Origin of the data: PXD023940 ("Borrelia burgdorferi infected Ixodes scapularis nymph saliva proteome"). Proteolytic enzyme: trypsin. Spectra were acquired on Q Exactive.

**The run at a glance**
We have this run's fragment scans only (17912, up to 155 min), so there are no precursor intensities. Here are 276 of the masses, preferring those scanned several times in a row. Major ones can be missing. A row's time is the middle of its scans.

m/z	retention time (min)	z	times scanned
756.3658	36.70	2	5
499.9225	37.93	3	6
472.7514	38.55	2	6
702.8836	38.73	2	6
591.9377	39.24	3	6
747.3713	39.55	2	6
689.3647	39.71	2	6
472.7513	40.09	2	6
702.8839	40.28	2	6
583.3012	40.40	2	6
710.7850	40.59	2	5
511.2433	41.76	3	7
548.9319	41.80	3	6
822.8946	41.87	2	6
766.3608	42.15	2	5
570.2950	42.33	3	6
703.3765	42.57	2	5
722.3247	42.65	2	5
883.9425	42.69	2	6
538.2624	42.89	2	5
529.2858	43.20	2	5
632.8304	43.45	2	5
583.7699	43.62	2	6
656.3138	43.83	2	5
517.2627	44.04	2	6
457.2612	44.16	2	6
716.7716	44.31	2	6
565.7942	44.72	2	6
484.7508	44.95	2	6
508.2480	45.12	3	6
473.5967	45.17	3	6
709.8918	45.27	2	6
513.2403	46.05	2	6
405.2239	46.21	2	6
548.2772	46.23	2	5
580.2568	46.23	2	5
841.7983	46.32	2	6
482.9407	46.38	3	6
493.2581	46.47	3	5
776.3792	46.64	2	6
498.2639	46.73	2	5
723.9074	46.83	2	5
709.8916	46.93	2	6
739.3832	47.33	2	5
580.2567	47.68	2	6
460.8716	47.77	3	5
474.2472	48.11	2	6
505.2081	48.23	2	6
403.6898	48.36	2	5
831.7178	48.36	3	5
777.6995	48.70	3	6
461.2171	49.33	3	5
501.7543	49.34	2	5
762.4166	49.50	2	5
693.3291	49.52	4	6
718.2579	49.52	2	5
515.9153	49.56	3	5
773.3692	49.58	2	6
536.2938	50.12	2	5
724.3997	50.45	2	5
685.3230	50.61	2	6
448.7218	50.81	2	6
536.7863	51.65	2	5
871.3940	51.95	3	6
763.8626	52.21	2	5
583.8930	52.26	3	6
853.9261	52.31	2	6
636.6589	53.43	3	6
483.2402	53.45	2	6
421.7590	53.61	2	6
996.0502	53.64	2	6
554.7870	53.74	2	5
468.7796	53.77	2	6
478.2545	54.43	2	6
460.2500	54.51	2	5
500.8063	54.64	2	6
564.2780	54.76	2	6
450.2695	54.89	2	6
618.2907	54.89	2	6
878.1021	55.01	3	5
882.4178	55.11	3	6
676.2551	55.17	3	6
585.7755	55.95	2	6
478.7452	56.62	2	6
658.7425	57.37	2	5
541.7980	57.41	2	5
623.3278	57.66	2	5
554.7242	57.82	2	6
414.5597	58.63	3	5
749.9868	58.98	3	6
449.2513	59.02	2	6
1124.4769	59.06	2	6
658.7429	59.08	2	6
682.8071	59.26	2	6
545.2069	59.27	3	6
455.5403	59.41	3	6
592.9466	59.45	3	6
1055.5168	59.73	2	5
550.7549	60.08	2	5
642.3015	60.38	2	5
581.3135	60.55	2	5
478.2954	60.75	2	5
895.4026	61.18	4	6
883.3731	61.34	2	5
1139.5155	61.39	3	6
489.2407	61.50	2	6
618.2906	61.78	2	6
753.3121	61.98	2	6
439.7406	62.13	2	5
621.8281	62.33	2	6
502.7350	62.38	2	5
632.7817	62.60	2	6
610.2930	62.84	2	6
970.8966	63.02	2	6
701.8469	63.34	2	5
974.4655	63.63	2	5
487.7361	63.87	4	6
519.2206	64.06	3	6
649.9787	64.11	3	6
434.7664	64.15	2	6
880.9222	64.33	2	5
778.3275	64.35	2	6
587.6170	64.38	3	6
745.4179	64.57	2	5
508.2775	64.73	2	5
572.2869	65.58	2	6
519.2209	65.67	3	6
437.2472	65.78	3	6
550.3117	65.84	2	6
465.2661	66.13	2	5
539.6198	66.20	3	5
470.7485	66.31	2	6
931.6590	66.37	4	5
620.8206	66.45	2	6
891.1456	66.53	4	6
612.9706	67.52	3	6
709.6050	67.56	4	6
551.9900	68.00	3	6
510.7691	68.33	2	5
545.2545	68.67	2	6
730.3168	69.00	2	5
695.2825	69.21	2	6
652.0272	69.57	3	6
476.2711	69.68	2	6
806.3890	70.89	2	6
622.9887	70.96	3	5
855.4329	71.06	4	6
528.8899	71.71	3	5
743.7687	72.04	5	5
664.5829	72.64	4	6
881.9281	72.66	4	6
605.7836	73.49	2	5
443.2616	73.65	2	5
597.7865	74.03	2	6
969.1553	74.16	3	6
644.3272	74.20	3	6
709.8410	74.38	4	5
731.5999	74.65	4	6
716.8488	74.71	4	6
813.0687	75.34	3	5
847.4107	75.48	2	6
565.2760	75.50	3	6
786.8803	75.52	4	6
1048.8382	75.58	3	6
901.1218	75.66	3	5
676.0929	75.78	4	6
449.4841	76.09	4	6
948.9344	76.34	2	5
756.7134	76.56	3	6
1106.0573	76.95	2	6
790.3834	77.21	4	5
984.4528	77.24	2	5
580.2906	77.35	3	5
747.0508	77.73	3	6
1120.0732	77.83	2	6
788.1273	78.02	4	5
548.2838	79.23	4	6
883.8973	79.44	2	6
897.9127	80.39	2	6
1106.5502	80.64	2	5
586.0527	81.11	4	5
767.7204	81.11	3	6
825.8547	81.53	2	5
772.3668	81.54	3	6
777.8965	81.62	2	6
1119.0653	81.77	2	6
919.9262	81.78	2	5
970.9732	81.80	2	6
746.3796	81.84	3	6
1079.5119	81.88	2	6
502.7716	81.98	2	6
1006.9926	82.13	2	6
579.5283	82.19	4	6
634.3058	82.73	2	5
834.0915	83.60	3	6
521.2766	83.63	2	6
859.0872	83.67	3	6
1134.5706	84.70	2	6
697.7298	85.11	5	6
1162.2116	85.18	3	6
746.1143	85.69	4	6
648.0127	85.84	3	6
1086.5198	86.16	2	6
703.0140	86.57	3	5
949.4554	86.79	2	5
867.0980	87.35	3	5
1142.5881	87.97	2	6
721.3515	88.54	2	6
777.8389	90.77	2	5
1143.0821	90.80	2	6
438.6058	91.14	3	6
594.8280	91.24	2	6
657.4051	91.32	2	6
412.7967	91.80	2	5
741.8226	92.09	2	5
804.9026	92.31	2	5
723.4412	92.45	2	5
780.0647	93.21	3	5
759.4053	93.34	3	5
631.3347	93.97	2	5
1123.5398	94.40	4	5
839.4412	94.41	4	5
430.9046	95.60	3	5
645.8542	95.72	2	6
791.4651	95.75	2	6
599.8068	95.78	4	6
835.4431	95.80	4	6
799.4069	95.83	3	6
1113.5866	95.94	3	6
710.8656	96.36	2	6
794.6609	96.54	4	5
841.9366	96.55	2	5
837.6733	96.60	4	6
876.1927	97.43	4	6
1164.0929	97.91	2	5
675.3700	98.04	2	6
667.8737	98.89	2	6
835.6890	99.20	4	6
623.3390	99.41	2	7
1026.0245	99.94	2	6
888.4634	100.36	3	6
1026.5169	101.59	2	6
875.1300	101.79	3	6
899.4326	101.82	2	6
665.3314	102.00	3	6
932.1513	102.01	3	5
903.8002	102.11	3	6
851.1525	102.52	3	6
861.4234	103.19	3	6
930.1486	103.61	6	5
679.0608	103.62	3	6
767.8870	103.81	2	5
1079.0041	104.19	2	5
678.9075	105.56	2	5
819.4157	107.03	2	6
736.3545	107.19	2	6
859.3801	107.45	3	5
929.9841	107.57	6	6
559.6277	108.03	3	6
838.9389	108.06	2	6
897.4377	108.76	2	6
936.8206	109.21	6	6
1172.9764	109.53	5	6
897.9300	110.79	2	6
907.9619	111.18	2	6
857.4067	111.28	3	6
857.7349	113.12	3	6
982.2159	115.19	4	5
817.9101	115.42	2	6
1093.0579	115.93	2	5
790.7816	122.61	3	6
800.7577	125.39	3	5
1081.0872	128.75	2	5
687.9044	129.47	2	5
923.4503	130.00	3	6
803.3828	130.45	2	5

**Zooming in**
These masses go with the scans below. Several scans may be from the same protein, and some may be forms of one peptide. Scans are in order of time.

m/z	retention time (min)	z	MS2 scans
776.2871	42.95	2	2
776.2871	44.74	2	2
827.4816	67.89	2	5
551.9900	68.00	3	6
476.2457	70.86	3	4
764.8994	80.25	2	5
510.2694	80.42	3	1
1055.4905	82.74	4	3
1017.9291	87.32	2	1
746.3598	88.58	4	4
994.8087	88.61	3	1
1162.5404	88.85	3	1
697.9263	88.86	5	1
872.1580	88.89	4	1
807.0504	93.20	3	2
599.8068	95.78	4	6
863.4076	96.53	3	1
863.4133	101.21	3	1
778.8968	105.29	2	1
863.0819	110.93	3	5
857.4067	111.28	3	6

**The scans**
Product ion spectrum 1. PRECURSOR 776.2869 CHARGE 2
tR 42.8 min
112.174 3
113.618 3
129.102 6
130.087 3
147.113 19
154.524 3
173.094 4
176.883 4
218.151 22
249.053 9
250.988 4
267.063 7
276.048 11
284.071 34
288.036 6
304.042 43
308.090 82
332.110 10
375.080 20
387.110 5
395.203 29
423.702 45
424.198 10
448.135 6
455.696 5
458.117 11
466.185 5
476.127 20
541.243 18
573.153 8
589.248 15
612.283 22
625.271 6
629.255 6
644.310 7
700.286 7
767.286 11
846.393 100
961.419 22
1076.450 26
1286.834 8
Ranked matches:
* C[Pyro-carbamidomethyl]C[Carbamidomethyl]ATDDPHAC[Carbamidomethyl]YAK (90%)
Peak assignments:
* 846.393 = y7
* 423.702 = y7^2+
* 304.042 = b2
* 1076.450 = y9
* 612.283 = y5
* 218.151 = y2
* 961.419 = y8
* 375.080 = b3
* 476.127 = b4
* 147.113 = y1
* 541.243 = y4
* 589.248 = y10^2+
* 458.117 = b4-H2O
* 276.048 = a2
* 767.286 = parent-H2O^2+
* 332.110 = internal-TDD
* 700.286 = internal-PHAC[Carbamidomethyl]YA
* 448.135 = a4
* 129.102 = y1-H2O
* 629.255 = internal-PHAC[Carbamidomethyl]Y
* 466.185 = internal-PHAC[Carbamidomethyl]
* 173.094 = internal-AT
* 130.087 = y1-NH3

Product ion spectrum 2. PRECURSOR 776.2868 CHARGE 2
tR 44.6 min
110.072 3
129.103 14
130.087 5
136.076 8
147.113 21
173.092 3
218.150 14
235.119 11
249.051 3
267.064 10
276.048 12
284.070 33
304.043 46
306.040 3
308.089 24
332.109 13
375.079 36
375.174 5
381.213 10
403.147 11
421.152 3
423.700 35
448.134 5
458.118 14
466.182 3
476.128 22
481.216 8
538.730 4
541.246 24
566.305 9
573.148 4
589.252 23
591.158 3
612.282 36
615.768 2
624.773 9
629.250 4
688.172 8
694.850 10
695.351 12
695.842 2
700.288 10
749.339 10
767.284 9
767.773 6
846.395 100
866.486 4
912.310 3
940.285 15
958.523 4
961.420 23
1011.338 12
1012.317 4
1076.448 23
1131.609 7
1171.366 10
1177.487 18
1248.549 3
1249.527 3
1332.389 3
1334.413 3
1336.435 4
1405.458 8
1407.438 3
Same precursor as scan 1, but 2 min later. The peaks in common include scan 1's y2, y4, y5, y7, y7^2+, y8, y9 and y10^2+.
Ranked matches:
* C[Pyro-carbamidomethyl]C[Carbamidomethyl]ATDDPHAC[Carbamidomethyl]YAK (90%)
Peak assignments:
* 846.395 = y7
* 304.043 = b2
* 612.282 = y5
* 375.079 = b3
* 423.700 = y7^2+
* 541.246 = y4
* 961.420 = y8
* 589.252 = y10^2+
* 1076.448 = y9
* 476.128 = b4
* 147.113 = y1
* 1177.487 = y10
* 940.285 = b8
* 218.150 = y2
* 458.118 = b4-H2O
* 129.103 = y1-H2O
* 332.109 = internal-TDD
* 276.048 = a2
* 1011.338 = b9
* 403.147 = internal-ATDD
* 235.119 = internal-PH
* 749.339 = y6
* 381.213 = y3
* 700.288 = internal-PHAC[Carbamidomethyl]YA
* 1171.366 = b10
* 624.773 = y11^2+
* 767.284 = parent-H2O^2+
* 481.216 = y8^2+
* 1405.458 = b12
* 688.172 = b6-H2O
* 136.076 = imm Y
* 767.773 = parent-NH3^2+
* 448.134 = a4
* 130.087 = y1-NH3
* 375.174 = y6^2+
* 573.148 = b5-H2O
* 629.250 = internal-PHAC[Carbamidomethyl]Y
* 538.730 = y9^2+
* 1334.413 = b11
* 173.092 = internal-AT
* 591.158 = b5
* 1248.549 = y11
* 110.072 = imm H
* 615.768 = y11-H2O^2+

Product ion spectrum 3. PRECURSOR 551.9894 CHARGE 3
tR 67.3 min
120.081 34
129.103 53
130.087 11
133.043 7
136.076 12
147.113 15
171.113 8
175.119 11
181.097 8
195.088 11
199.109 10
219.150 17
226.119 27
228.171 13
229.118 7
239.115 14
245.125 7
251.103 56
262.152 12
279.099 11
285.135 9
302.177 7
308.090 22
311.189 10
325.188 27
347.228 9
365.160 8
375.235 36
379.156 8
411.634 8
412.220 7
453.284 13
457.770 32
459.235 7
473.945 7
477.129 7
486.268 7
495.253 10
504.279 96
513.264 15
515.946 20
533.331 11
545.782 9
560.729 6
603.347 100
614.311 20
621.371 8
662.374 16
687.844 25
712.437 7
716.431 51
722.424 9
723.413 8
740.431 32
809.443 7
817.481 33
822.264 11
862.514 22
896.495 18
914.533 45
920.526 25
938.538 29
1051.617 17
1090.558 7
Ranked matches:
* KVPQVSTPTLVEISR (99%)
Peak assignments:
* 603.347 = y5
* 504.279 = y4
* 716.431 = y6
* 914.533 = y8
* 375.235 = y3
* 817.481 = y7
* 457.770 = y8^2+
* 740.431 = b7
* 938.538 = b9
* 226.119 = internal-PQ
* 325.188 = internal-VPQ
* 920.526 = b9-H2O
* 1051.617 = b10
* 513.264 = internal-PQVST
* 453.284 = b4
* 228.171 = b2
* 262.152 = y2
* 175.119 = y1
* 199.109 = internal-TP
* 311.189 = b6-H2O^2+
* 722.424 = b7-H2O
* 621.371 = b6-H2O
* 171.113 = internal-TP-CO
* 181.097 = internal-TP-H2O
* 486.268 = y4-H2O
* 229.118 = internal-VE
* 245.125 = y2-NH3
* 302.177 = y5^2+
* 412.220 = internal-PQVS
* 712.437 = a7

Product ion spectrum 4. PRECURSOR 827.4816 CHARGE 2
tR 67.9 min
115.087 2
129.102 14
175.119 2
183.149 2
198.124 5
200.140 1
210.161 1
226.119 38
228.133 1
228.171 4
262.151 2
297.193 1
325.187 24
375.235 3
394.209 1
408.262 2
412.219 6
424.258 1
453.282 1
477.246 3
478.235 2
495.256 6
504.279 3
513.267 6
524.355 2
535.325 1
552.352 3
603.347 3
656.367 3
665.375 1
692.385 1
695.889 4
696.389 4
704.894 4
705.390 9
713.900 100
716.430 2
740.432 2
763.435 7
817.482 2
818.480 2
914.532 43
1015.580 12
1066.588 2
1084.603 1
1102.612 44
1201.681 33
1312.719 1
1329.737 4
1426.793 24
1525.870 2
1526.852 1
The same neutral mass as scan 3, at another charge. Shared peaks include scan 3's y1, y2, y3, y4, y5, y6, y7 and y8.
Ranked matches:
* KVPQVSTPTLVEISR (99%)
Peak assignments:
* 713.900 = y13^2+
* 1102.612 = y10
* 914.532 = y8
* 226.119 = internal-PQ
* 1201.681 = y11
* 325.187 = internal-VPQ
* 1426.793 = y13
* 1015.580 = y9
* 705.390 = y13-NH3^2+
* 763.435 = y14^2+
* 412.219 = internal-PQVS
* 513.267 = internal-PQVST
* 198.124 = internal-PQ-CO
* 1329.737 = y12
* 228.171 = b2
* 704.894 = y13-H2O^2+
* 504.279 = y4
* 375.235 = y3
* 603.347 = y5
* 552.352 = b5
* 656.367 = y12-H2O^2+
* 818.480 = parent-H2O^2+
* 740.432 = b7
* 524.355 = a5
* 262.151 = y2
* 175.119 = y1
* 716.430 = y6
* 817.482 = y7
* 1525.870 = y14
* 535.325 = b5-NH3
* 1312.719 = y12-NH3
* 453.282 = b4
* 210.161 = b2-H2O
* 1084.603 = y10-H2O
* 424.258 = internal-VPQV
* 665.375 = y12^2+
* 200.140 = internal-QV-CO
* 228.133 = internal-QV

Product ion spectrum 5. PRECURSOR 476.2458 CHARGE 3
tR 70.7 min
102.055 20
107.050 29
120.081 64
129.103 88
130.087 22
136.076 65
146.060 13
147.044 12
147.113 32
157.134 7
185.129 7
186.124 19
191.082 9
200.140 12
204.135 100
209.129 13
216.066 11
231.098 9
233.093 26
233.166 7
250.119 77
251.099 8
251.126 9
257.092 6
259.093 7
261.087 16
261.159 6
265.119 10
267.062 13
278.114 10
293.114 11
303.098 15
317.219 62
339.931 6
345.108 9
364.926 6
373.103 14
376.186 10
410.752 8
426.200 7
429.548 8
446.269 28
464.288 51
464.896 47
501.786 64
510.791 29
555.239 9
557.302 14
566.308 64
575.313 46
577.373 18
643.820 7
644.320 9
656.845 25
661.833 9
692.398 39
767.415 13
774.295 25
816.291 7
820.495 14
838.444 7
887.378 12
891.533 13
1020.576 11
Ranked matches:
* NYEEAKDLFLGK (99%)
Peak assignments:
* 204.135 = y2
* 129.103 = y1-H2O
* 250.119 = a2
* 136.076 = imm Y
* 566.308 = y10-H2O^2+
* 501.786 = y9-H2O^2+
* 120.081 = imm F
* 317.219 = y3
* 464.288 = y4
* 575.313 = y10^2+
* 692.398 = y6
* 147.113 = y1
* 510.791 = y9^2+
* 446.269 = y8^2+
* 656.845 = y11^2+
* 130.087 = y1-NH3
* 102.055 = imm E
* 186.124 = y2-H2O
* 577.373 = y5
* 261.087 = b2-NH3
* 820.495 = y7
* 891.533 = y8
* 200.140 = internal-AK
* 293.114 = internal-YE
* 1020.576 = y9
* 265.119 = internal-YE-CO
* 278.114 = b2
* 376.186 = internal-DLF
* 231.098 = internal-EE-CO
* 410.752 = y7^2+
* 259.093 = internal-EE
* 233.166 = internal-LF-CO
* 261.159 = internal-LF

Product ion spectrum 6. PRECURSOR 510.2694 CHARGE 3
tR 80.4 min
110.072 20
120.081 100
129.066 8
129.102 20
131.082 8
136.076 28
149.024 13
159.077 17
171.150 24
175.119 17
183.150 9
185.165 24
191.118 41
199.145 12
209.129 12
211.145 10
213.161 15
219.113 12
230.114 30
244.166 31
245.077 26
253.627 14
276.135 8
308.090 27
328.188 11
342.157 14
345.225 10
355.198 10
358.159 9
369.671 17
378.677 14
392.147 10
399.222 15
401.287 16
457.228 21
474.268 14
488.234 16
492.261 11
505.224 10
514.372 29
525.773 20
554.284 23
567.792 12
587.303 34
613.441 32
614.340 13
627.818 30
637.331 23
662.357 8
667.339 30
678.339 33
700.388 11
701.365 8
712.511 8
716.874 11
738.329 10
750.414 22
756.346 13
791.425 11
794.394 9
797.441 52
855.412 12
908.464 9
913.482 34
Ranked matches:
* VLDEFQPLVDEPK (99%)
Peak assignments:
* 120.081 = imm F
* 797.441 = y7
* 587.303 = y5
* 244.166 = y2
* 185.165 = a2
* 554.284 = internal-PLVDE
* 457.228 = b4
* 129.102 = y1-H2O
* 488.234 = y4
* 213.161 = b2
* 399.222 = y7^2+
* 700.388 = y6
* 328.188 = b3
* 355.198 = y3-H2O
* 392.147 = internal-DEF
* 358.159 = internal-LDE
* 908.464 = y8-NH3

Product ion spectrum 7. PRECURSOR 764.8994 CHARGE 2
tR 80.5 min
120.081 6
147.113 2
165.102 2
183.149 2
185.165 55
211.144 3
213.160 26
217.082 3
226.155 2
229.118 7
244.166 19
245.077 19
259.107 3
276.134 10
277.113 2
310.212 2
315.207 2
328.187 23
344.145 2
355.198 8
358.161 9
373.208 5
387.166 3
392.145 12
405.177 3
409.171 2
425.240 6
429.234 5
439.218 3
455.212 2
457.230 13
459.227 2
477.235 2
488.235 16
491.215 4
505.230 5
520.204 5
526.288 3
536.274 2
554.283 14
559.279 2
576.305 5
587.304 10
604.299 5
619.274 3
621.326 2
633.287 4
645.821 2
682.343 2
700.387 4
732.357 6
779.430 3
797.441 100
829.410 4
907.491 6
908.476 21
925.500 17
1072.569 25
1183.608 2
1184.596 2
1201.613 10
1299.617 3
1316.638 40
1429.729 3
The same neutral mass as scan 6, at another charge and at about the same time. The peaks in common include that scan's b2, b3, b4, y2, y4, y5, y6 and y7.
Ranked matches:
* VLDEFQPLVDEPK (99%)
Peak assignments:
* 797.441 = y7
* 185.165 = a2
* 1316.638 = y11
* 213.160 = b2
* 1072.569 = y9
* 328.187 = b3
* 908.476 = y8-NH3
* 244.166 = y2
* 245.077 = internal-DE
* 925.500 = y8
* 488.235 = y4
* 554.283 = internal-PLVDE
* 457.230 = b4
* 392.145 = internal-DEF
* 1201.613 = y10
* 587.304 = y5
* 276.134 = internal-FQ
* 358.161 = internal-LDE
* 355.198 = y3-H2O
* 229.118 = internal-LD
* 120.081 = imm F
* 425.240 = internal-PLVD
* 907.491 = y8-H2O
* 732.357 = b6
* 429.234 = a4
* 505.230 = internal-LDEF
* 520.204 = internal-DEFQ
* 373.208 = y3
* 604.299 = b5
* 576.305 = a5
* 700.387 = y6
* 829.410 = b7
* 387.166 = internal-EFQ-H2O
* 1299.617 = y11-NH3
* 217.082 = internal-DE-CO
* 211.144 = internal-PL
* 1429.729 = y12
* 405.177 = internal-EFQ
* 779.430 = y7-H2O
* 439.218 = b4-H2O
* 344.145 = internal-VDE
* 310.212 = internal-PLV
* 226.155 = y2-H2O
* 147.113 = y1
* 183.149 = internal-PL-CO
* 1183.608 = y10-H2O

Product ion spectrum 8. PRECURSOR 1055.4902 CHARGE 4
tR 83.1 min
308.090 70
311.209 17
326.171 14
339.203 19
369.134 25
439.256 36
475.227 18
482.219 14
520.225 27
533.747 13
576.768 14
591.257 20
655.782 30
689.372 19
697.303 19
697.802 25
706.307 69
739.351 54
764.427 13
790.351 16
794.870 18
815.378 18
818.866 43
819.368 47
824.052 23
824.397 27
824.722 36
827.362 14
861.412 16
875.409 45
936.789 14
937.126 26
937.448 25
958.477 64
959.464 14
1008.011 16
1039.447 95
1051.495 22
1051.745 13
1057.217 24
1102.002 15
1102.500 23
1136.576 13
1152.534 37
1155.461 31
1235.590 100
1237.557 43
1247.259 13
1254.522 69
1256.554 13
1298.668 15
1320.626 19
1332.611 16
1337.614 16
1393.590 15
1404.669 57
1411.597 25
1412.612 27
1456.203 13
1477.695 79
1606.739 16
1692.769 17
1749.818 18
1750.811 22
Ranked matches:
* AHC[Carbamidomethyl]IYGLHNDETPAGLPAVAEEFVEDKDVC[Carbamidomethyl]KNYEEAK (90%)
Peak assignments:
* 1235.590 = y21^2+
* 706.307 = b12^2+
* 1404.669 = y25^2+
* 819.368 = b15^2+ 13C
* 875.409 = b16^2+
* 818.866 = b15^2+
* 1237.557 = y10-H2O
* 655.782 = b11^2+
* 1412.612 = b12 13C
* 937.126 = y25^3+ 13C
* 937.448 = y15^2+
* 697.802 = b12-NH3^2+
* 1411.597 = b12
* 369.134 = b3
* 824.052 = y21^3+
* 1102.500 = y18^2+ 13C
* 1750.811 = y31-NH3^2+
* 591.257 = b10^2+
* 1320.626 = y23^2+
* 339.203 = internal-PAGL
* 697.303 = b12-H2O^2+
* 1749.818 = b16
* 815.378 = b7
* 1337.614 = y35^3+
* 790.351 = b14^2+
* 1102.002 = y18^2+
* 1393.590 = b12-H2O
* 482.219 = b4
* 936.789 = y25^3+
* 959.464 = b18^2+
* 533.747 = b9^2+

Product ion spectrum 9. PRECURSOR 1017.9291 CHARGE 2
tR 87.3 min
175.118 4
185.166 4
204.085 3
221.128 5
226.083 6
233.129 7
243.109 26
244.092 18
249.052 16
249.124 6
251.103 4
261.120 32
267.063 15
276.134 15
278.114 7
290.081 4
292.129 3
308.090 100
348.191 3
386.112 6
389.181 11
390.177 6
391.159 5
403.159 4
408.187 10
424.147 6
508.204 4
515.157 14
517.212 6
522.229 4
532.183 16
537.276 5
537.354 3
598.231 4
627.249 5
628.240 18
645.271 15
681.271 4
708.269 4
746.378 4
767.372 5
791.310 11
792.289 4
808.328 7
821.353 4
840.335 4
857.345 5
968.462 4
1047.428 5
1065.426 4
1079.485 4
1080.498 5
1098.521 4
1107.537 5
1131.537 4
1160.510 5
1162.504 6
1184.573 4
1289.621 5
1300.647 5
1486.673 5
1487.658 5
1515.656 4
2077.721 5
Ranked matches:
* QNC[Carbamidomethyl]ELYEQLGDYNFQN (99%)
Peak assignments:
* 261.120 = y2
* 243.109 = b2
* 628.240 = b5-NH3
* 244.092 = y2-NH3
* 532.183 = b4
* 645.271 = b5
* 515.157 = b4-NH3
* 791.310 = b6-NH3
* 408.187 = y3
* 808.328 = b6
* 226.083 = b2-NH3
* 390.177 = y3-H2O
* 517.212 = internal-NC[Carbamidomethyl]EL
* 386.112 = b3-NH3
* 857.345 = y7
* 1486.673 = y12-NH3
* 391.159 = y3-NH3
* 1047.428 = b8-H2O
* 627.249 = b5-H2O
* 1160.510 = b9-H2O
* 522.229 = y4
* 1065.426 = b8

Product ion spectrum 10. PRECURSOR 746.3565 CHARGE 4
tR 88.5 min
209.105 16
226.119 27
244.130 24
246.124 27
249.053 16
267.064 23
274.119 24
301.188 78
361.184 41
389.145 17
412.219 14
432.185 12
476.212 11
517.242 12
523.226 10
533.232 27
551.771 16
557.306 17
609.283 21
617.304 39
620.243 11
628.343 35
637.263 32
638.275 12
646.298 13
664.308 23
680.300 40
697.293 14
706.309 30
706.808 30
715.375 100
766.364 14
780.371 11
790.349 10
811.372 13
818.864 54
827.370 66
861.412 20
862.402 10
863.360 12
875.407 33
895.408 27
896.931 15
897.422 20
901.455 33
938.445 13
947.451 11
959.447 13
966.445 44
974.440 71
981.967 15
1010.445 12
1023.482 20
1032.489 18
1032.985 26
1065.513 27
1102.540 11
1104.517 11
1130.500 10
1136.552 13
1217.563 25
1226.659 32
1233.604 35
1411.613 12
Against scan 8, this peptide measures about 1236.53 Da lighter. The peaks in common include scan 8's b12, b12^2+, b14^2+, b15^2+, b16^2+ and b18^2+.
Ranked matches:
* AHC[Carbamidomethyl]IYGLHNDETPAGLPAVAEEFVEDK (90%)
Peak assignments:
* 818.864 = b15^2+
* 966.445 = y8
* 617.304 = y11^2+
* 1233.604 = y11
* 875.407 = b16^2+
* 901.455 = y17^2+
* 706.808 = b12^2+ 13C
* 706.309 = b12^2+
* 1065.513 = y9
* 895.408 = y7
* 226.119 = internal-PAG
* 244.130 = y2-H2O
* 209.105 = b2
* 766.364 = y6
* 1136.552 = y10
* 959.447 = b18^2+
* 1411.613 = b12
* 790.349 = b14^2+

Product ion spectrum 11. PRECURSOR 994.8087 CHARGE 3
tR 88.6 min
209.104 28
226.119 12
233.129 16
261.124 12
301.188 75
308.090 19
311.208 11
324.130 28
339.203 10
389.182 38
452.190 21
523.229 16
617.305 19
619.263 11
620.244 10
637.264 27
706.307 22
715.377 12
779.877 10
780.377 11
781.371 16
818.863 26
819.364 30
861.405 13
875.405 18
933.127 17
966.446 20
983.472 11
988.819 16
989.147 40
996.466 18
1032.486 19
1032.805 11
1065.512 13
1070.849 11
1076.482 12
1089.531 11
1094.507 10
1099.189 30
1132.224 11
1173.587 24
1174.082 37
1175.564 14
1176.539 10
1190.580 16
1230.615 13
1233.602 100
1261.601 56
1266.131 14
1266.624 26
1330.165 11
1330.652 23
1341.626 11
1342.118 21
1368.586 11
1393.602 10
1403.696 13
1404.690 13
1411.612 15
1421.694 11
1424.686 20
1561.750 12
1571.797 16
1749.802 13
Same neutral mass as scan 10, in a different charge state and at about the same time. Shared peaks include that scan's b12, b12^2+, b15^2+, b16^2+, y8, y9, y11 and y11^2+.
Ranked matches:
* AHC[Carbamidomethyl]IYGLHNDETPAGLPAVAEEFVEDK (90%)
Peak assignments:
* 1233.602 = y11
* 819.364 = b15^2+ 13C
* 209.104 = b2
* 818.863 = b15^2+
* 706.307 = b12^2+
* 966.446 = y8
* 617.305 = y11^2+
* 875.405 = b16^2+
* 1571.797 = y15
* 1411.612 = b12
* 1065.512 = y9
* 1404.690 = y13 13C
* 1749.802 = b16
* 1403.696 = y13
* 226.119 = internal-PAG
* 1393.602 = b12-H2O
* 339.203 = internal-PAGL

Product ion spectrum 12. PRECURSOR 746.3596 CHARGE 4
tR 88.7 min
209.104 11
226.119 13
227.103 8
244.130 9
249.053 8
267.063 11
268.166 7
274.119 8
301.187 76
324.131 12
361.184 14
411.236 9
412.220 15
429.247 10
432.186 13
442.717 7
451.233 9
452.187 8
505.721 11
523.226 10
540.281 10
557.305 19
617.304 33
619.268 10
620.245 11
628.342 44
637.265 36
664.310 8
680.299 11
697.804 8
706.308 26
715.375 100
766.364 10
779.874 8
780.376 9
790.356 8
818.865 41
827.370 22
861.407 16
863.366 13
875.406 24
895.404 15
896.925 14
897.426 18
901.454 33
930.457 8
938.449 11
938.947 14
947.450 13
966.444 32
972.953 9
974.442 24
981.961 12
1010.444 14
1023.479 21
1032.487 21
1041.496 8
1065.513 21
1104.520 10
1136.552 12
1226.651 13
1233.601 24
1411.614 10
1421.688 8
Same neutral mass as scan 11, at another charge and at about the same time. Shared peaks include that scan's b12, b12^2+, b15^2+, b16^2+, y8, y9, y11 and y11^2+.
Ranked matches:
* AHC[Carbamidomethyl]IYGLHNDETPAGLPAVAEEFVEDK (90%)
Peak assignments:
* 818.865 = b15^2+
* 617.304 = y11^2+
* 901.454 = y17^2+
* 966.444 = y8
* 706.308 = b12^2+
* 875.406 = b16^2+
* 1233.601 = y11
* 1065.513 = y9
* 895.404 = y7
* 226.119 = internal-PAG
* 1136.552 = y10
* 209.104 = b2
* 766.364 = y6
* 1411.614 = b12
* 244.130 = y2-H2O
* 790.356 = b14^2+
* 697.804 = b12-NH3^2+
* 268.166 = internal-GLP

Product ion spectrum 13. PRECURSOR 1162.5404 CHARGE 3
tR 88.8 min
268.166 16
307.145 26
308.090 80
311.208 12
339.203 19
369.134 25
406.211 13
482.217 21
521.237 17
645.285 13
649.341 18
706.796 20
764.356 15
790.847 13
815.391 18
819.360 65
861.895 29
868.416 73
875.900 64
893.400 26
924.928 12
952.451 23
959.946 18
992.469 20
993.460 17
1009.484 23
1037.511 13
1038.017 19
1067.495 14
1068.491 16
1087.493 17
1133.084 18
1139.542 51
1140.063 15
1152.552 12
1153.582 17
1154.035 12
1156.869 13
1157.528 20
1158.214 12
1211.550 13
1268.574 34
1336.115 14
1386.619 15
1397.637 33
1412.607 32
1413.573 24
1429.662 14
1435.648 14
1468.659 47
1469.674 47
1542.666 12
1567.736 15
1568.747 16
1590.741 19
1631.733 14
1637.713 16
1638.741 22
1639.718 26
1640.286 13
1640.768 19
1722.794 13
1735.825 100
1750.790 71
Compared with scan 8, this peptide measures about 733.33 Da lighter. Shared peaks include that scan's b3, b4 and b7.
Ranked matches:
* AHC[Carbamidomethyl]IYGLHN[Deamidated]DETPAGLPAVAEEFVEDKDVC[Carbamidomethyl]K (95%)
Peak assignments:
* 1735.825 = y15
* 868.416 = y15^2+
* 1750.790 = b16
* 819.360 = b15^2+
* 875.900 = b16^2+
* 1139.542 = y9
* 1469.674 = y12 13C
* 1468.659 = y12
* 1268.574 = y10
* 1397.637 = y11
* 1412.607 = b12
* 307.145 = y2
* 893.400 = y7
* 369.134 = b3
* 1009.484 = b19^2+
* 952.451 = b8
* 1638.741 = y14
* 482.217 = b4
* 706.796 = b12^2+
* 992.469 = y8
* 339.203 = internal-PAGL
* 1038.017 = y19^2+ 13C
* 649.341 = y5
* 815.391 = b7
* 959.946 = b18^2+
* 521.237 = y4
* 1568.747 = y13 13C
* 268.166 = internal-GLP
* 1637.713 = b15
* 764.356 = y6
* 1567.736 = y13
* 1336.115 = y24^2+
* 1156.869 = parent-NH3^3+
* 645.285 = b5
* 406.211 = y3
* 790.847 = b14^2+
* 1722.794 = a16
* 1037.511 = y19^2+
* 1152.552 = y21^2+

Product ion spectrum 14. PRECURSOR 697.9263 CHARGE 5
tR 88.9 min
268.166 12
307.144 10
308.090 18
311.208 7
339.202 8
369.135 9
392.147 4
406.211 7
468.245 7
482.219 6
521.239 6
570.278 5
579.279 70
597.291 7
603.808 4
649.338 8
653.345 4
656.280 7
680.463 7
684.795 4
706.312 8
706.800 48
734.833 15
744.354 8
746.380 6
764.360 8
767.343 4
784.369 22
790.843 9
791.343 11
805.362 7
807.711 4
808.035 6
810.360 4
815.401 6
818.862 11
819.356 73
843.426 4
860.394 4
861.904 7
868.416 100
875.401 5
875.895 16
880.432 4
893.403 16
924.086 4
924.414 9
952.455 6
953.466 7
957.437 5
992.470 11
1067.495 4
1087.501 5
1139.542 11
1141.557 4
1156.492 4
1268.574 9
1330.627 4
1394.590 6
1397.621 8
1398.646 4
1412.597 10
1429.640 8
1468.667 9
Same neutral mass as scan 13, at another charge and at about the same time. The peaks in common include that scan's y6, y7, y8, y9, y10, y11, y12 and y15^2+.
Ranked matches:
* AHC[Carbamidomethyl]IYGLHN[Deamidated]DETPAGLPAVAEEFVEDKDVC[Carbamidomethyl]K (90%)
Peak assignments:
* 868.416 = y15^2+
* 819.356 = b15^2+
* 579.279 = y15^3+
* 706.800 = b12^2+
* 784.369 = y13^2+
* 893.403 = y7
* 875.895 = b16^2+
* 734.833 = y12^2+
* 268.166 = internal-GLP
* 992.470 = y8
* 1139.542 = y9
* 791.343 = b14^2+ 13C
* 307.144 = y2
* 1412.597 = b12
* 924.414 = b17^2+
* 1468.667 = y12
* 369.135 = b3
* 1268.574 = y10
* 790.843 = b14^2+
* 1397.621 = y11
* 649.338 = y5
* 339.202 = internal-PAGL
* 764.360 = y6
* 656.280 = b11^2+
* 597.291 = internal-PAVAEE
* 406.211 = y3
* 953.466 = y17^2+
* 468.245 = internal-PAVAE
* 1394.590 = b12-H2O
* 482.219 = b4
* 952.455 = b8
* 521.239 = y4
* 875.401 = y7-H2O
* 570.278 = y9^2+
* 810.360 = b15-H2O^2+

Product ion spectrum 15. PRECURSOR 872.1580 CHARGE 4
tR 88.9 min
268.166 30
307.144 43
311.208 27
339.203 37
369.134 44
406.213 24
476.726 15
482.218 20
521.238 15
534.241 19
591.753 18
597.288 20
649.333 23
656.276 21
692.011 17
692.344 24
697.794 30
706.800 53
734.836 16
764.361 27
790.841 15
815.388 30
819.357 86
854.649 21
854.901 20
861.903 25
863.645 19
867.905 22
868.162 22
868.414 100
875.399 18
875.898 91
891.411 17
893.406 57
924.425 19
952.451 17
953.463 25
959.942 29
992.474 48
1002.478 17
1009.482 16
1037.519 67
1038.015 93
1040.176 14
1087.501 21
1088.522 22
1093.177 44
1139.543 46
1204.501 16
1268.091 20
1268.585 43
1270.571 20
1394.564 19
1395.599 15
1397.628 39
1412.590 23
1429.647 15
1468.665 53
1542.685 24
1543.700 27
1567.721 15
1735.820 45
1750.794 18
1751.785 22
Same neutral mass as scan 13, in a different charge state and at about the same time. Recurring here: scan 13's y9, y10, y11, y12, y13, y15, y15^2+ and y19^2+.
Ranked matches:
* AHC[Carbamidomethyl]IYGLHN[Deamidated]DETPAGLPAVAEEFVEDKDVC[Carbamidomethyl]K (98%)
Peak assignments:
* 868.414 = y15^2+
* 1038.015 = y19^2+ 13C
* 875.898 = b16^2+
* 819.357 = b15^2+
* 1037.519 = y19^2+
* 893.406 = y7
* 706.800 = b12^2+
* 1468.665 = y12
* 992.474 = y8
* 1139.543 = y9
* 1735.820 = y15
* 369.134 = b3
* 1093.177 = y29^3+
* 1268.585 = y10
* 307.144 = y2
* 1397.628 = y11
* 339.203 = internal-PAGL
* 697.794 = b12-H2O^2+
* 268.166 = internal-GLP
* 815.388 = b7
* 959.942 = b18^2+
* 764.361 = y6
* 953.463 = y17^2+
* 406.213 = y3
* 692.344 = y19^3+ 13C
* 1412.590 = b12
* 649.333 = y5
* 1751.785 = b16 13C
* 867.905 = parent-NH3^4+
* 868.162 = parent-NH3^4+ 13C
* 656.276 = b11^2+
* 597.288 = internal-PAVAEE
* 482.218 = b4
* 924.425 = b17^2+
* 534.241 = b9^2+
* 591.753 = b10^2+
* 1750.794 = b16
* 875.399 = y7-H2O
* 952.451 = b8
* 692.011 = y19^3+
* 1009.482 = b19^2+
* 734.836 = y12^2+
* 476.726 = b8^2+
* 521.238 = y4
* 790.841 = b14^2+
* 1567.721 = y13

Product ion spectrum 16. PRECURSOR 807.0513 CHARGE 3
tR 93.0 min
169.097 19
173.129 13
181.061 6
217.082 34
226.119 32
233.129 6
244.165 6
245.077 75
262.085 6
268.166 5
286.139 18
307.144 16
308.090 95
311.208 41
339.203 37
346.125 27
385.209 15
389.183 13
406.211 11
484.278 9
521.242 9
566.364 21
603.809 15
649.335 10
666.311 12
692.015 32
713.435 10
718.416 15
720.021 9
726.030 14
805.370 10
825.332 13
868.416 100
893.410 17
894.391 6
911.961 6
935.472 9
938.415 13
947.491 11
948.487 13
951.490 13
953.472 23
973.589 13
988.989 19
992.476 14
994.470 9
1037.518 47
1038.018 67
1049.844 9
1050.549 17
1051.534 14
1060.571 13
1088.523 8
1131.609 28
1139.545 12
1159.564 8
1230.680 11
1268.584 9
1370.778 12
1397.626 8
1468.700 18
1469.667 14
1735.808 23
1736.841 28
Against scan 14, the neutral mass is about 1066.46 Da lighter. The peaks in common include that scan's y5, y7, y8, y9, y10, y11, y15^2+ and y17^2+. Shifted by that mass: scan 14's b12 to 346.125 (b3 here).
Ranked matches:
* DETPAGLPAVAEEFVEDKDVC[Carbamidomethyl]K (99%)
Peak assignments:
* 868.416 = y15^2+
* 245.077 = b2
* 1038.018 = y19^2+ 13C
* 1037.518 = y19^2+
* 339.203 = internal-PAGL
* 217.082 = a2
* 226.119 = internal-PAG
* 692.015 = y19^3+
* 346.125 = b3
* 1735.808 = y15
* 953.472 = y17^2+
* 988.989 = y18^2+
* 893.410 = y7
* 307.144 = y2
* 992.476 = y8
* 389.183 = y3-NH3
* 951.490 = b10
* 1139.545 = y9
* 666.311 = b7-H2O
* 406.211 = y3
* 649.335 = y5
* 1268.584 = y10
* 521.242 = y4
* 1397.626 = y11
* 268.166 = internal-GLP

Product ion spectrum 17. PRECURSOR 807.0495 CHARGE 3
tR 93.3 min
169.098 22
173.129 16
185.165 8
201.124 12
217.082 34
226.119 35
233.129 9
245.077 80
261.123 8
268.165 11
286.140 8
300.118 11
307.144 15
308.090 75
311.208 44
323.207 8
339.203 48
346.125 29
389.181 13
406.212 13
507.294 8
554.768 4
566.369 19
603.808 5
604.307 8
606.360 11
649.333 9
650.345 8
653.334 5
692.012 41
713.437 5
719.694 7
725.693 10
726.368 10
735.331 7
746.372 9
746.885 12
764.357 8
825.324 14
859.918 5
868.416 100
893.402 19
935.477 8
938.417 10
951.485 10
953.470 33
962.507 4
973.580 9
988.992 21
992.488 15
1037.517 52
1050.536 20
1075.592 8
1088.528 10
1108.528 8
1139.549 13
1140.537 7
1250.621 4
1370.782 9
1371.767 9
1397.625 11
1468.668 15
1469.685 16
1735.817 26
Same precursor as scan 16 and at about the same time. Shared peaks include scan 16's y9, y11, y15, y15^2+, y17^2+, y18^2+, y19^2+ and y19^3+.
Ranked matches:
* DETPAGLPAVAEEFVEDKDVC[Carbamidomethyl]K (99%)
Peak assignments:
* 868.416 = y15^2+
* 245.077 = b2
* 1037.517 = y19^2+
* 339.203 = internal-PAGL
* 692.012 = y19^3+
* 226.119 = internal-PAG
* 217.082 = a2
* 953.470 = y17^2+
* 346.125 = b3
* 1735.817 = y15
* 169.098 = internal-PA
* 988.992 = y18^2+
* 893.402 = y7
* 992.488 = y8
* 307.144 = y2
* 1468.668 = y12
* 389.181 = y3-NH3
* 406.212 = y3
* 1139.549 = y9
* 1397.625 = y11
* 268.165 = internal-GLP
* 951.485 = b10
* 725.693 = y20^3+
* 649.333 = y5
* 764.357 = y6
* 261.123 = y4^2+
* 507.294 = internal-PAGLPA

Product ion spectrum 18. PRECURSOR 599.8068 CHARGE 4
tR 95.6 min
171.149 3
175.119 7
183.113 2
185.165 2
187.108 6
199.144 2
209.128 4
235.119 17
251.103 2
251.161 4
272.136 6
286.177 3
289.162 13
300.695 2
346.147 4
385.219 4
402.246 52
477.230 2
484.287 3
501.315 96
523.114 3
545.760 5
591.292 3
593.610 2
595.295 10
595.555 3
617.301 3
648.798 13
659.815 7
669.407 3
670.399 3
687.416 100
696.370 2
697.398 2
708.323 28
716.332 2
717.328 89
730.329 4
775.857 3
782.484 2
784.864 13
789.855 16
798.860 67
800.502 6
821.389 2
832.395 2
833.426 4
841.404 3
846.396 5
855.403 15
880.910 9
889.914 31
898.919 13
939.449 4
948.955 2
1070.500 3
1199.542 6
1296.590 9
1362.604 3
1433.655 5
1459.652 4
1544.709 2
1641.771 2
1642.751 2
Ranked matches:
* HPEAERLPC[Carbamidomethyl]VEDYLSVVLNR (99%)
Peak assignments:
* 687.416 = y6
* 501.315 = y4
* 717.328 = b12^2+
* 798.860 = b13^2+
* 402.246 = y3
* 889.914 = b15-H2O^2+
* 708.323 = b12-H2O^2+
* 235.119 = b2
* 789.855 = b13-H2O^2+
* 855.403 = b14^2+
* 289.162 = y2
* 898.919 = b15^2+
* 595.295 = b10^2+
* 175.119 = y1
* 659.815 = b11^2+
* 272.136 = y2-NH3
* 187.108 = internal-SV
* 800.502 = y7
* 545.760 = b9^2+
* 1433.655 = b12
* 846.396 = b14-H2O^2+
* 385.219 = y3-NH3
* 939.449 = b16-H2O^2+
* 251.161 = y4^2+
* 833.426 = b7
* 669.407 = y6-H2O
* 171.149 = internal-VV-CO
* 484.287 = y4-NH3
* 595.555 = parent-NH3^4+
* 286.177 = internal-SVV
* 696.370 = internal-PEAERL
* 300.695 = y5^2+
* 199.144 = internal-VV
* 782.484 = y7-H2O

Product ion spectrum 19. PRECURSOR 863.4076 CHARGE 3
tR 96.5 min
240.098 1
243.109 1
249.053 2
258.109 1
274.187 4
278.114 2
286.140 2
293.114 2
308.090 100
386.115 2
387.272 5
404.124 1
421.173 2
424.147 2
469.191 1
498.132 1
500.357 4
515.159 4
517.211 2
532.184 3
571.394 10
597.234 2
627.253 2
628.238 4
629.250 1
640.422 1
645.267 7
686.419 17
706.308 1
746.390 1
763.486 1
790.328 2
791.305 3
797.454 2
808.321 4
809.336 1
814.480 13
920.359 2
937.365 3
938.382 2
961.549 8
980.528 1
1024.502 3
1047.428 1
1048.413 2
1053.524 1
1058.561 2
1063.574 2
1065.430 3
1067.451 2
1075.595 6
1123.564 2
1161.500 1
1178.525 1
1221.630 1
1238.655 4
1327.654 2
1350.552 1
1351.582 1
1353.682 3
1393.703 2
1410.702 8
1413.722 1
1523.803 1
Against scan 9, this peptide measures about 553.36 Da heavier. Recurring here: scan 9's b2, b4, b5 and b8. Shifted by that mass: that scan's y2 to 814.480 (y7 here), y3 to 961.549 (y8 here), y4 to 1075.595 (y9 here), y7 to 1410.702 (y12 here).
Ranked matches:
* QNC[Carbamidomethyl]ELYEQLGDYNFQN[Deamidated]ALLVR (99%)
Peak assignments:
* 686.419 = y6
* 814.480 = y7
* 571.394 = y5
* 961.549 = y8
* 1410.702 = y12
* 645.267 = b5
* 1075.595 = y9
* 387.272 = y3
* 628.238 = b5-NH3
* 274.187 = y2
* 500.357 = y4
* 1238.655 = y10
* 515.159 = b4-NH3
* 1065.430 = b8
* 937.365 = b7
* 791.305 = b6-NH3
* 1353.682 = y11
* 532.184 = b4
* 797.454 = y7-NH3
* 278.114 = internal-YN
* 627.253 = b5-H2O
* 421.173 = internal-YEQ
* 286.140 = internal-LGD
* 293.114 = internal-YE
* 1048.413 = b8-NH3
* 386.115 = b3-NH3
* 1058.561 = y9-NH3
* 517.211 = internal-NC[Carbamidomethyl]EL
* 790.328 = b6-H2O
* 1047.428 = b8-H2O
* 258.109 = internal-EQ
* 240.098 = internal-EQ-H2O
* 1178.525 = b9
* 1161.500 = b9-NH3
* 1350.552 = b11
* 404.124 = internal-NC[Carbamidomethyl]E
* 243.109 = b2
* 1221.630 = y10-NH3
* 1523.803 = y13

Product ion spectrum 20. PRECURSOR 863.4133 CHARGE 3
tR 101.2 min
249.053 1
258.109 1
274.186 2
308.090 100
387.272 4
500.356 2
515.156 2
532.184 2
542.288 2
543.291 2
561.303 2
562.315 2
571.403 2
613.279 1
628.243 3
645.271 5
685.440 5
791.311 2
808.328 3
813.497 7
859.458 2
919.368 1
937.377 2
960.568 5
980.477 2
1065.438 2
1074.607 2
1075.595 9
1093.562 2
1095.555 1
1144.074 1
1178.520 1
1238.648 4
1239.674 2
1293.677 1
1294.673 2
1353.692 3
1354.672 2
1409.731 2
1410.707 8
The same precursor as scan 19, but 5 min later. A modification may sit on another residue here, which would move the fragments between the two sites. Recurring here: that scan's y2, y3, y4, y5, y9, y10, y11 and y12.
Ranked matches:
* QNC[Carbamidomethyl]ELYEQLGDYN[Deamidated]FQNALLVR (85%)
Peak assignments:
* 1075.595 = y9
* 1410.707 = y12
* 813.497 = y7
* 685.440 = y6
* 960.568 = y8
* 645.271 = b5
* 387.272 = y3
* 1238.648 = y10
* 808.328 = b6
* 628.243 = b5-NH3
* 1353.692 = y11
* 274.186 = y2
* 1093.562 = y18^2+
* 500.356 = y4
* 571.403 = y5
* 937.377 = b7
* 515.156 = b4-NH3
* 532.184 = b4
* 1065.438 = b8
* 791.311 = b6-NH3
* 1178.520 = b9
* 919.368 = b7-H2O

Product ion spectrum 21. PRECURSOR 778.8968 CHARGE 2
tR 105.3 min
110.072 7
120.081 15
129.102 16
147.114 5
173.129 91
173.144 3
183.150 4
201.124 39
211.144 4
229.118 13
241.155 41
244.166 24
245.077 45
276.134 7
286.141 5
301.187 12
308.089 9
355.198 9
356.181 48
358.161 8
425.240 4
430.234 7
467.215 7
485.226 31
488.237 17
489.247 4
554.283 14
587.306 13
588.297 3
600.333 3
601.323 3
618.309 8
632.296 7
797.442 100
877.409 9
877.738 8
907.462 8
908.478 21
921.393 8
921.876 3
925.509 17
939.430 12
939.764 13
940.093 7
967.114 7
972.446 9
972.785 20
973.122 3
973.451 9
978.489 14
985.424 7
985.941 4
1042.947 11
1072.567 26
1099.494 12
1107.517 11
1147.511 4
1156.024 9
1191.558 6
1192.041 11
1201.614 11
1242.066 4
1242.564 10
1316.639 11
Compared with scan 6, the neutral mass is about 27.99 Da heavier. The peaks in common include scan 6's y2, y4, y5 and y7. Shifted by that mass: scan 6's b2 to 241.155, b3 to 356.181, b4 to 485.226.
Ranked matches:
* [Formyl]-VLDEFQPLVDEPK (85%)
Peak assignments:
* 797.442 = y7
* 356.181 = b3
* 245.077 = internal-DE
* 241.155 = b2
* 201.124 = internal-LD-CO
* 485.226 = b4
* 1072.567 = y9
* 244.166 = y2
* 908.478 = y8-NH3
* 488.237 = y4
* 925.509 = y8
* 129.102 = y1-H2O
* 120.081 = imm F
* 554.283 = internal-PLVDE
* 229.118 = internal-LD
* 587.306 = y5
* 1201.614 = y10
* 1316.639 = y11
* 355.198 = y3-H2O
* 358.161 = internal-LDE
* 467.215 = b4-H2O
* 276.134 = internal-FQ
* 632.296 = b5
* 147.114 = y1
* 425.240 = internal-PLVD
* 183.150 = internal-PL-CO
* 211.144 = internal-PL

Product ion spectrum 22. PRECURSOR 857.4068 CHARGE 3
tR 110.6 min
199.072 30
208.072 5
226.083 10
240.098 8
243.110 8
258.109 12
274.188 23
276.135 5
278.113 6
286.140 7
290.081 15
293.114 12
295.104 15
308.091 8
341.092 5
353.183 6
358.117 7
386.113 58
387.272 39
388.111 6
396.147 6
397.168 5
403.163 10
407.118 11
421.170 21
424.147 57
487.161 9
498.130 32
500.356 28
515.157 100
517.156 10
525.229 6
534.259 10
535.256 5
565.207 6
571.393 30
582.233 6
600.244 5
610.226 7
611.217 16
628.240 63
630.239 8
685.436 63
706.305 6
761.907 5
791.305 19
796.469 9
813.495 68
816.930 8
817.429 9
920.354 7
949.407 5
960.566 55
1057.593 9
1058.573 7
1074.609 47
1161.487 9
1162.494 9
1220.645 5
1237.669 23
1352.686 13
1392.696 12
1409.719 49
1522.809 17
Relative to scan 19, the neutral mass is about 18.00 Da lighter. The peaks in common include that scan's y2, y3, y4 and y5.
Ranked matches:
* [Gln->pyro-Glu]-QNC[Carbamidomethyl]ELYEQLGDYNFQNALLVR (99%)
Peak assignments:
* 515.157 = b4
* 813.495 = y7
* 685.436 = y6
* 628.240 = b5
* 386.113 = b3
* 960.566 = y8
* 1409.719 = y12
* 1074.609 = y9
* 387.272 = y3
* 498.130 = b4-NH3
* 571.393 = y5
* 500.356 = y4
* 1237.669 = y10
* 274.188 = y2
* 421.170 = internal-YEQ
* 791.305 = b6
* 1522.809 = y13
* 611.217 = b5-NH3
* 290.081 = internal-C[Carbamidomethyl]E
* 1392.696 = y12-NH3
* 258.109 = internal-EQ
* 293.114 = internal-YE
* 534.259 = internal-LYEQ
* 226.083 = b2
* 403.163 = internal-C[Carbamidomethyl]EL
* 817.429 = y14-NH3^2+
* 796.469 = y7-NH3
* 1162.494 = b9 13C
* 1161.487 = b9
* 487.161 = a4
* 240.098 = internal-EQ-H2O
* 816.930 = y14-H2O^2+
* 243.110 = internal-QN
* 286.140 = internal-LGD
* 610.226 = b5-H2O
* 358.117 = a3
* 920.354 = b7
* 278.113 = internal-YN
* 276.135 = internal-FQ
* 761.907 = y13^2+
* 600.244 = a5
* 1220.645 = y10-NH3
* 208.072 = b2-H2O

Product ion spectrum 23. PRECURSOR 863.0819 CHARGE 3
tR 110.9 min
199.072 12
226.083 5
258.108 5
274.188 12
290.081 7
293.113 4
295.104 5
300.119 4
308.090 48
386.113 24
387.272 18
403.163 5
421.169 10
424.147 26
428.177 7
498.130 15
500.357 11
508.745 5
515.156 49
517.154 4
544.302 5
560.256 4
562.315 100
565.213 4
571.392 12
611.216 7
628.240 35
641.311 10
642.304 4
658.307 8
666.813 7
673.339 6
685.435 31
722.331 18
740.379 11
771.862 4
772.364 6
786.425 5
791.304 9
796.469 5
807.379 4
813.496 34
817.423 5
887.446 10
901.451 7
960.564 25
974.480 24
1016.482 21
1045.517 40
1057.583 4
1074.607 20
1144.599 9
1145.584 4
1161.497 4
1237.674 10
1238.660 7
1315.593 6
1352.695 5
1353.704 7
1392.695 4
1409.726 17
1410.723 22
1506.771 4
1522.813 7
Against scan 19, this peptide measures about 0.98 Da lighter. Recurring here: that scan's y2, y3, y4 and y5. Moved by the same mass: that scan's y6 to 685.435, y7 to 813.496, y8 to 960.564, y9 to 1074.607, y10 to 1237.674.
Ranked matches:
* QNC[Carbamidomethyl]ELYEQLGDYNFQNALLVR (99%)
Peak assignments:
* 515.156 = b4-NH3
* 628.240 = b5-NH3
* 813.496 = y7
* 685.435 = y6
* 960.564 = y8
* 386.113 = b3-NH3
* 1410.723 = y12 13C
* 1074.607 = y9
* 387.272 = y3
* 1409.726 = y12
* 274.188 = y2
* 571.392 = y5
* 500.357 = y4
* 421.169 = internal-YEQ
* 1237.674 = y10
* 791.304 = b6-NH3
* 290.081 = internal-C[Carbamidomethyl]E
* 1522.813 = y13
* 1353.704 = y11 13C
* 1352.695 = y11
* 226.083 = b2-NH3
* 258.108 = internal-EQ
* 796.469 = y7-NH3
* 817.423 = y14-NH3^2+
* 403.163 = internal-C[Carbamidomethyl]EL
* 1392.695 = y12-NH3
* 1161.497 = b9-NH3
* 293.113 = internal-YE
* 1057.583 = y9-NH3

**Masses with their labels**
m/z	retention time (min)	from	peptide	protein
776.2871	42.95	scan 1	C[Pyro-carbamidomethyl]C[Carbamidomethyl]ATDDPHAC[Carbamidomethyl]YAK	ALB
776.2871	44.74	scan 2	C[Pyro-carbamidomethyl]C[Carbamidomethyl]ATDDPHAC[Carbamidomethyl]YAK	ALB
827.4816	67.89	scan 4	KVPQVSTPTLVEISR	ALB
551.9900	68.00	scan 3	KVPQVSTPTLVEISR	ALB
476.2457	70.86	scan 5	NYEEAKDLFLGK	ALB
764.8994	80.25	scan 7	VLDEFQPLVDEPK	ALB
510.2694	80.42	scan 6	VLDEFQPLVDEPK	ALB
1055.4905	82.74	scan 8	AHC[Carbamidomethyl]IYGLHNDETPAGLPAVAEEFVEDKDVC[Carbamidomethyl]KNYEEAK	ALB
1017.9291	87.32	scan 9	QNC[Carbamidomethyl]ELYEQLGDYNFQN	ALB
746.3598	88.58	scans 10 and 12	AHC[Carbamidomethyl]IYGLHNDETPAGLPAVAEEFVEDK	ALB
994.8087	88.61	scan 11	AHC[Carbamidomethyl]IYGLHNDETPAGLPAVAEEFVEDK	ALB
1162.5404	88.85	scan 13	AHC[Carbamidomethyl]IYGLHN[Deamidated]DETPAGLPAVAEEFVEDKDVC[Carbamidomethyl]K	ALB
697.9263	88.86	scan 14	AHC[Carbamidomethyl]IYGLHN[Deamidated]DETPAGLPAVAEEFVEDKDVC[Carbamidomethyl]K	ALB
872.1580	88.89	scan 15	AHC[Carbamidomethyl]IYGLHN[Deamidated]DETPAGLPAVAEEFVEDKDVC[Carbamidomethyl]K	ALB
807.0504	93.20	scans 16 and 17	DETPAGLPAVAEEFVEDKDVC[Carbamidomethyl]K	ALB
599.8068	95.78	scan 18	HPEAERLPC[Carbamidomethyl]VEDYLSVVLNR	ALB
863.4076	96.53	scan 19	QNC[Carbamidomethyl]ELYEQLGDYNFQN[Deamidated]ALLVR	ALB
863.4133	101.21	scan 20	QNC[Carbamidomethyl]ELYEQLGDYN[Deamidated]FQNALLVR	ALB
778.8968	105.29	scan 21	[Formyl]-VLDEFQPLVDEPK	ALB
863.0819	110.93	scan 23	QNC[Carbamidomethyl]ELYEQLGDYNFQNALLVR	ALB
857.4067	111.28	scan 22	[Gln->pyro-Glu]-QNC[Carbamidomethyl]ELYEQLGDYNFQNALLVR	ALB

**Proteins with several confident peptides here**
- Scans 1, 2, 3, 4, 5, 6, 7, 8, 9, 10, 11, 12, 13, 14, 15, 16, 17, 18, 19, 20, 21, 22 and 23: 11 peptides of Albumin (ALB, P49065, Oryctolagus cuniculus). These scans cover residues 311-353, 384-409, 414-434, 438-452 and 464-483 of its 608 residues.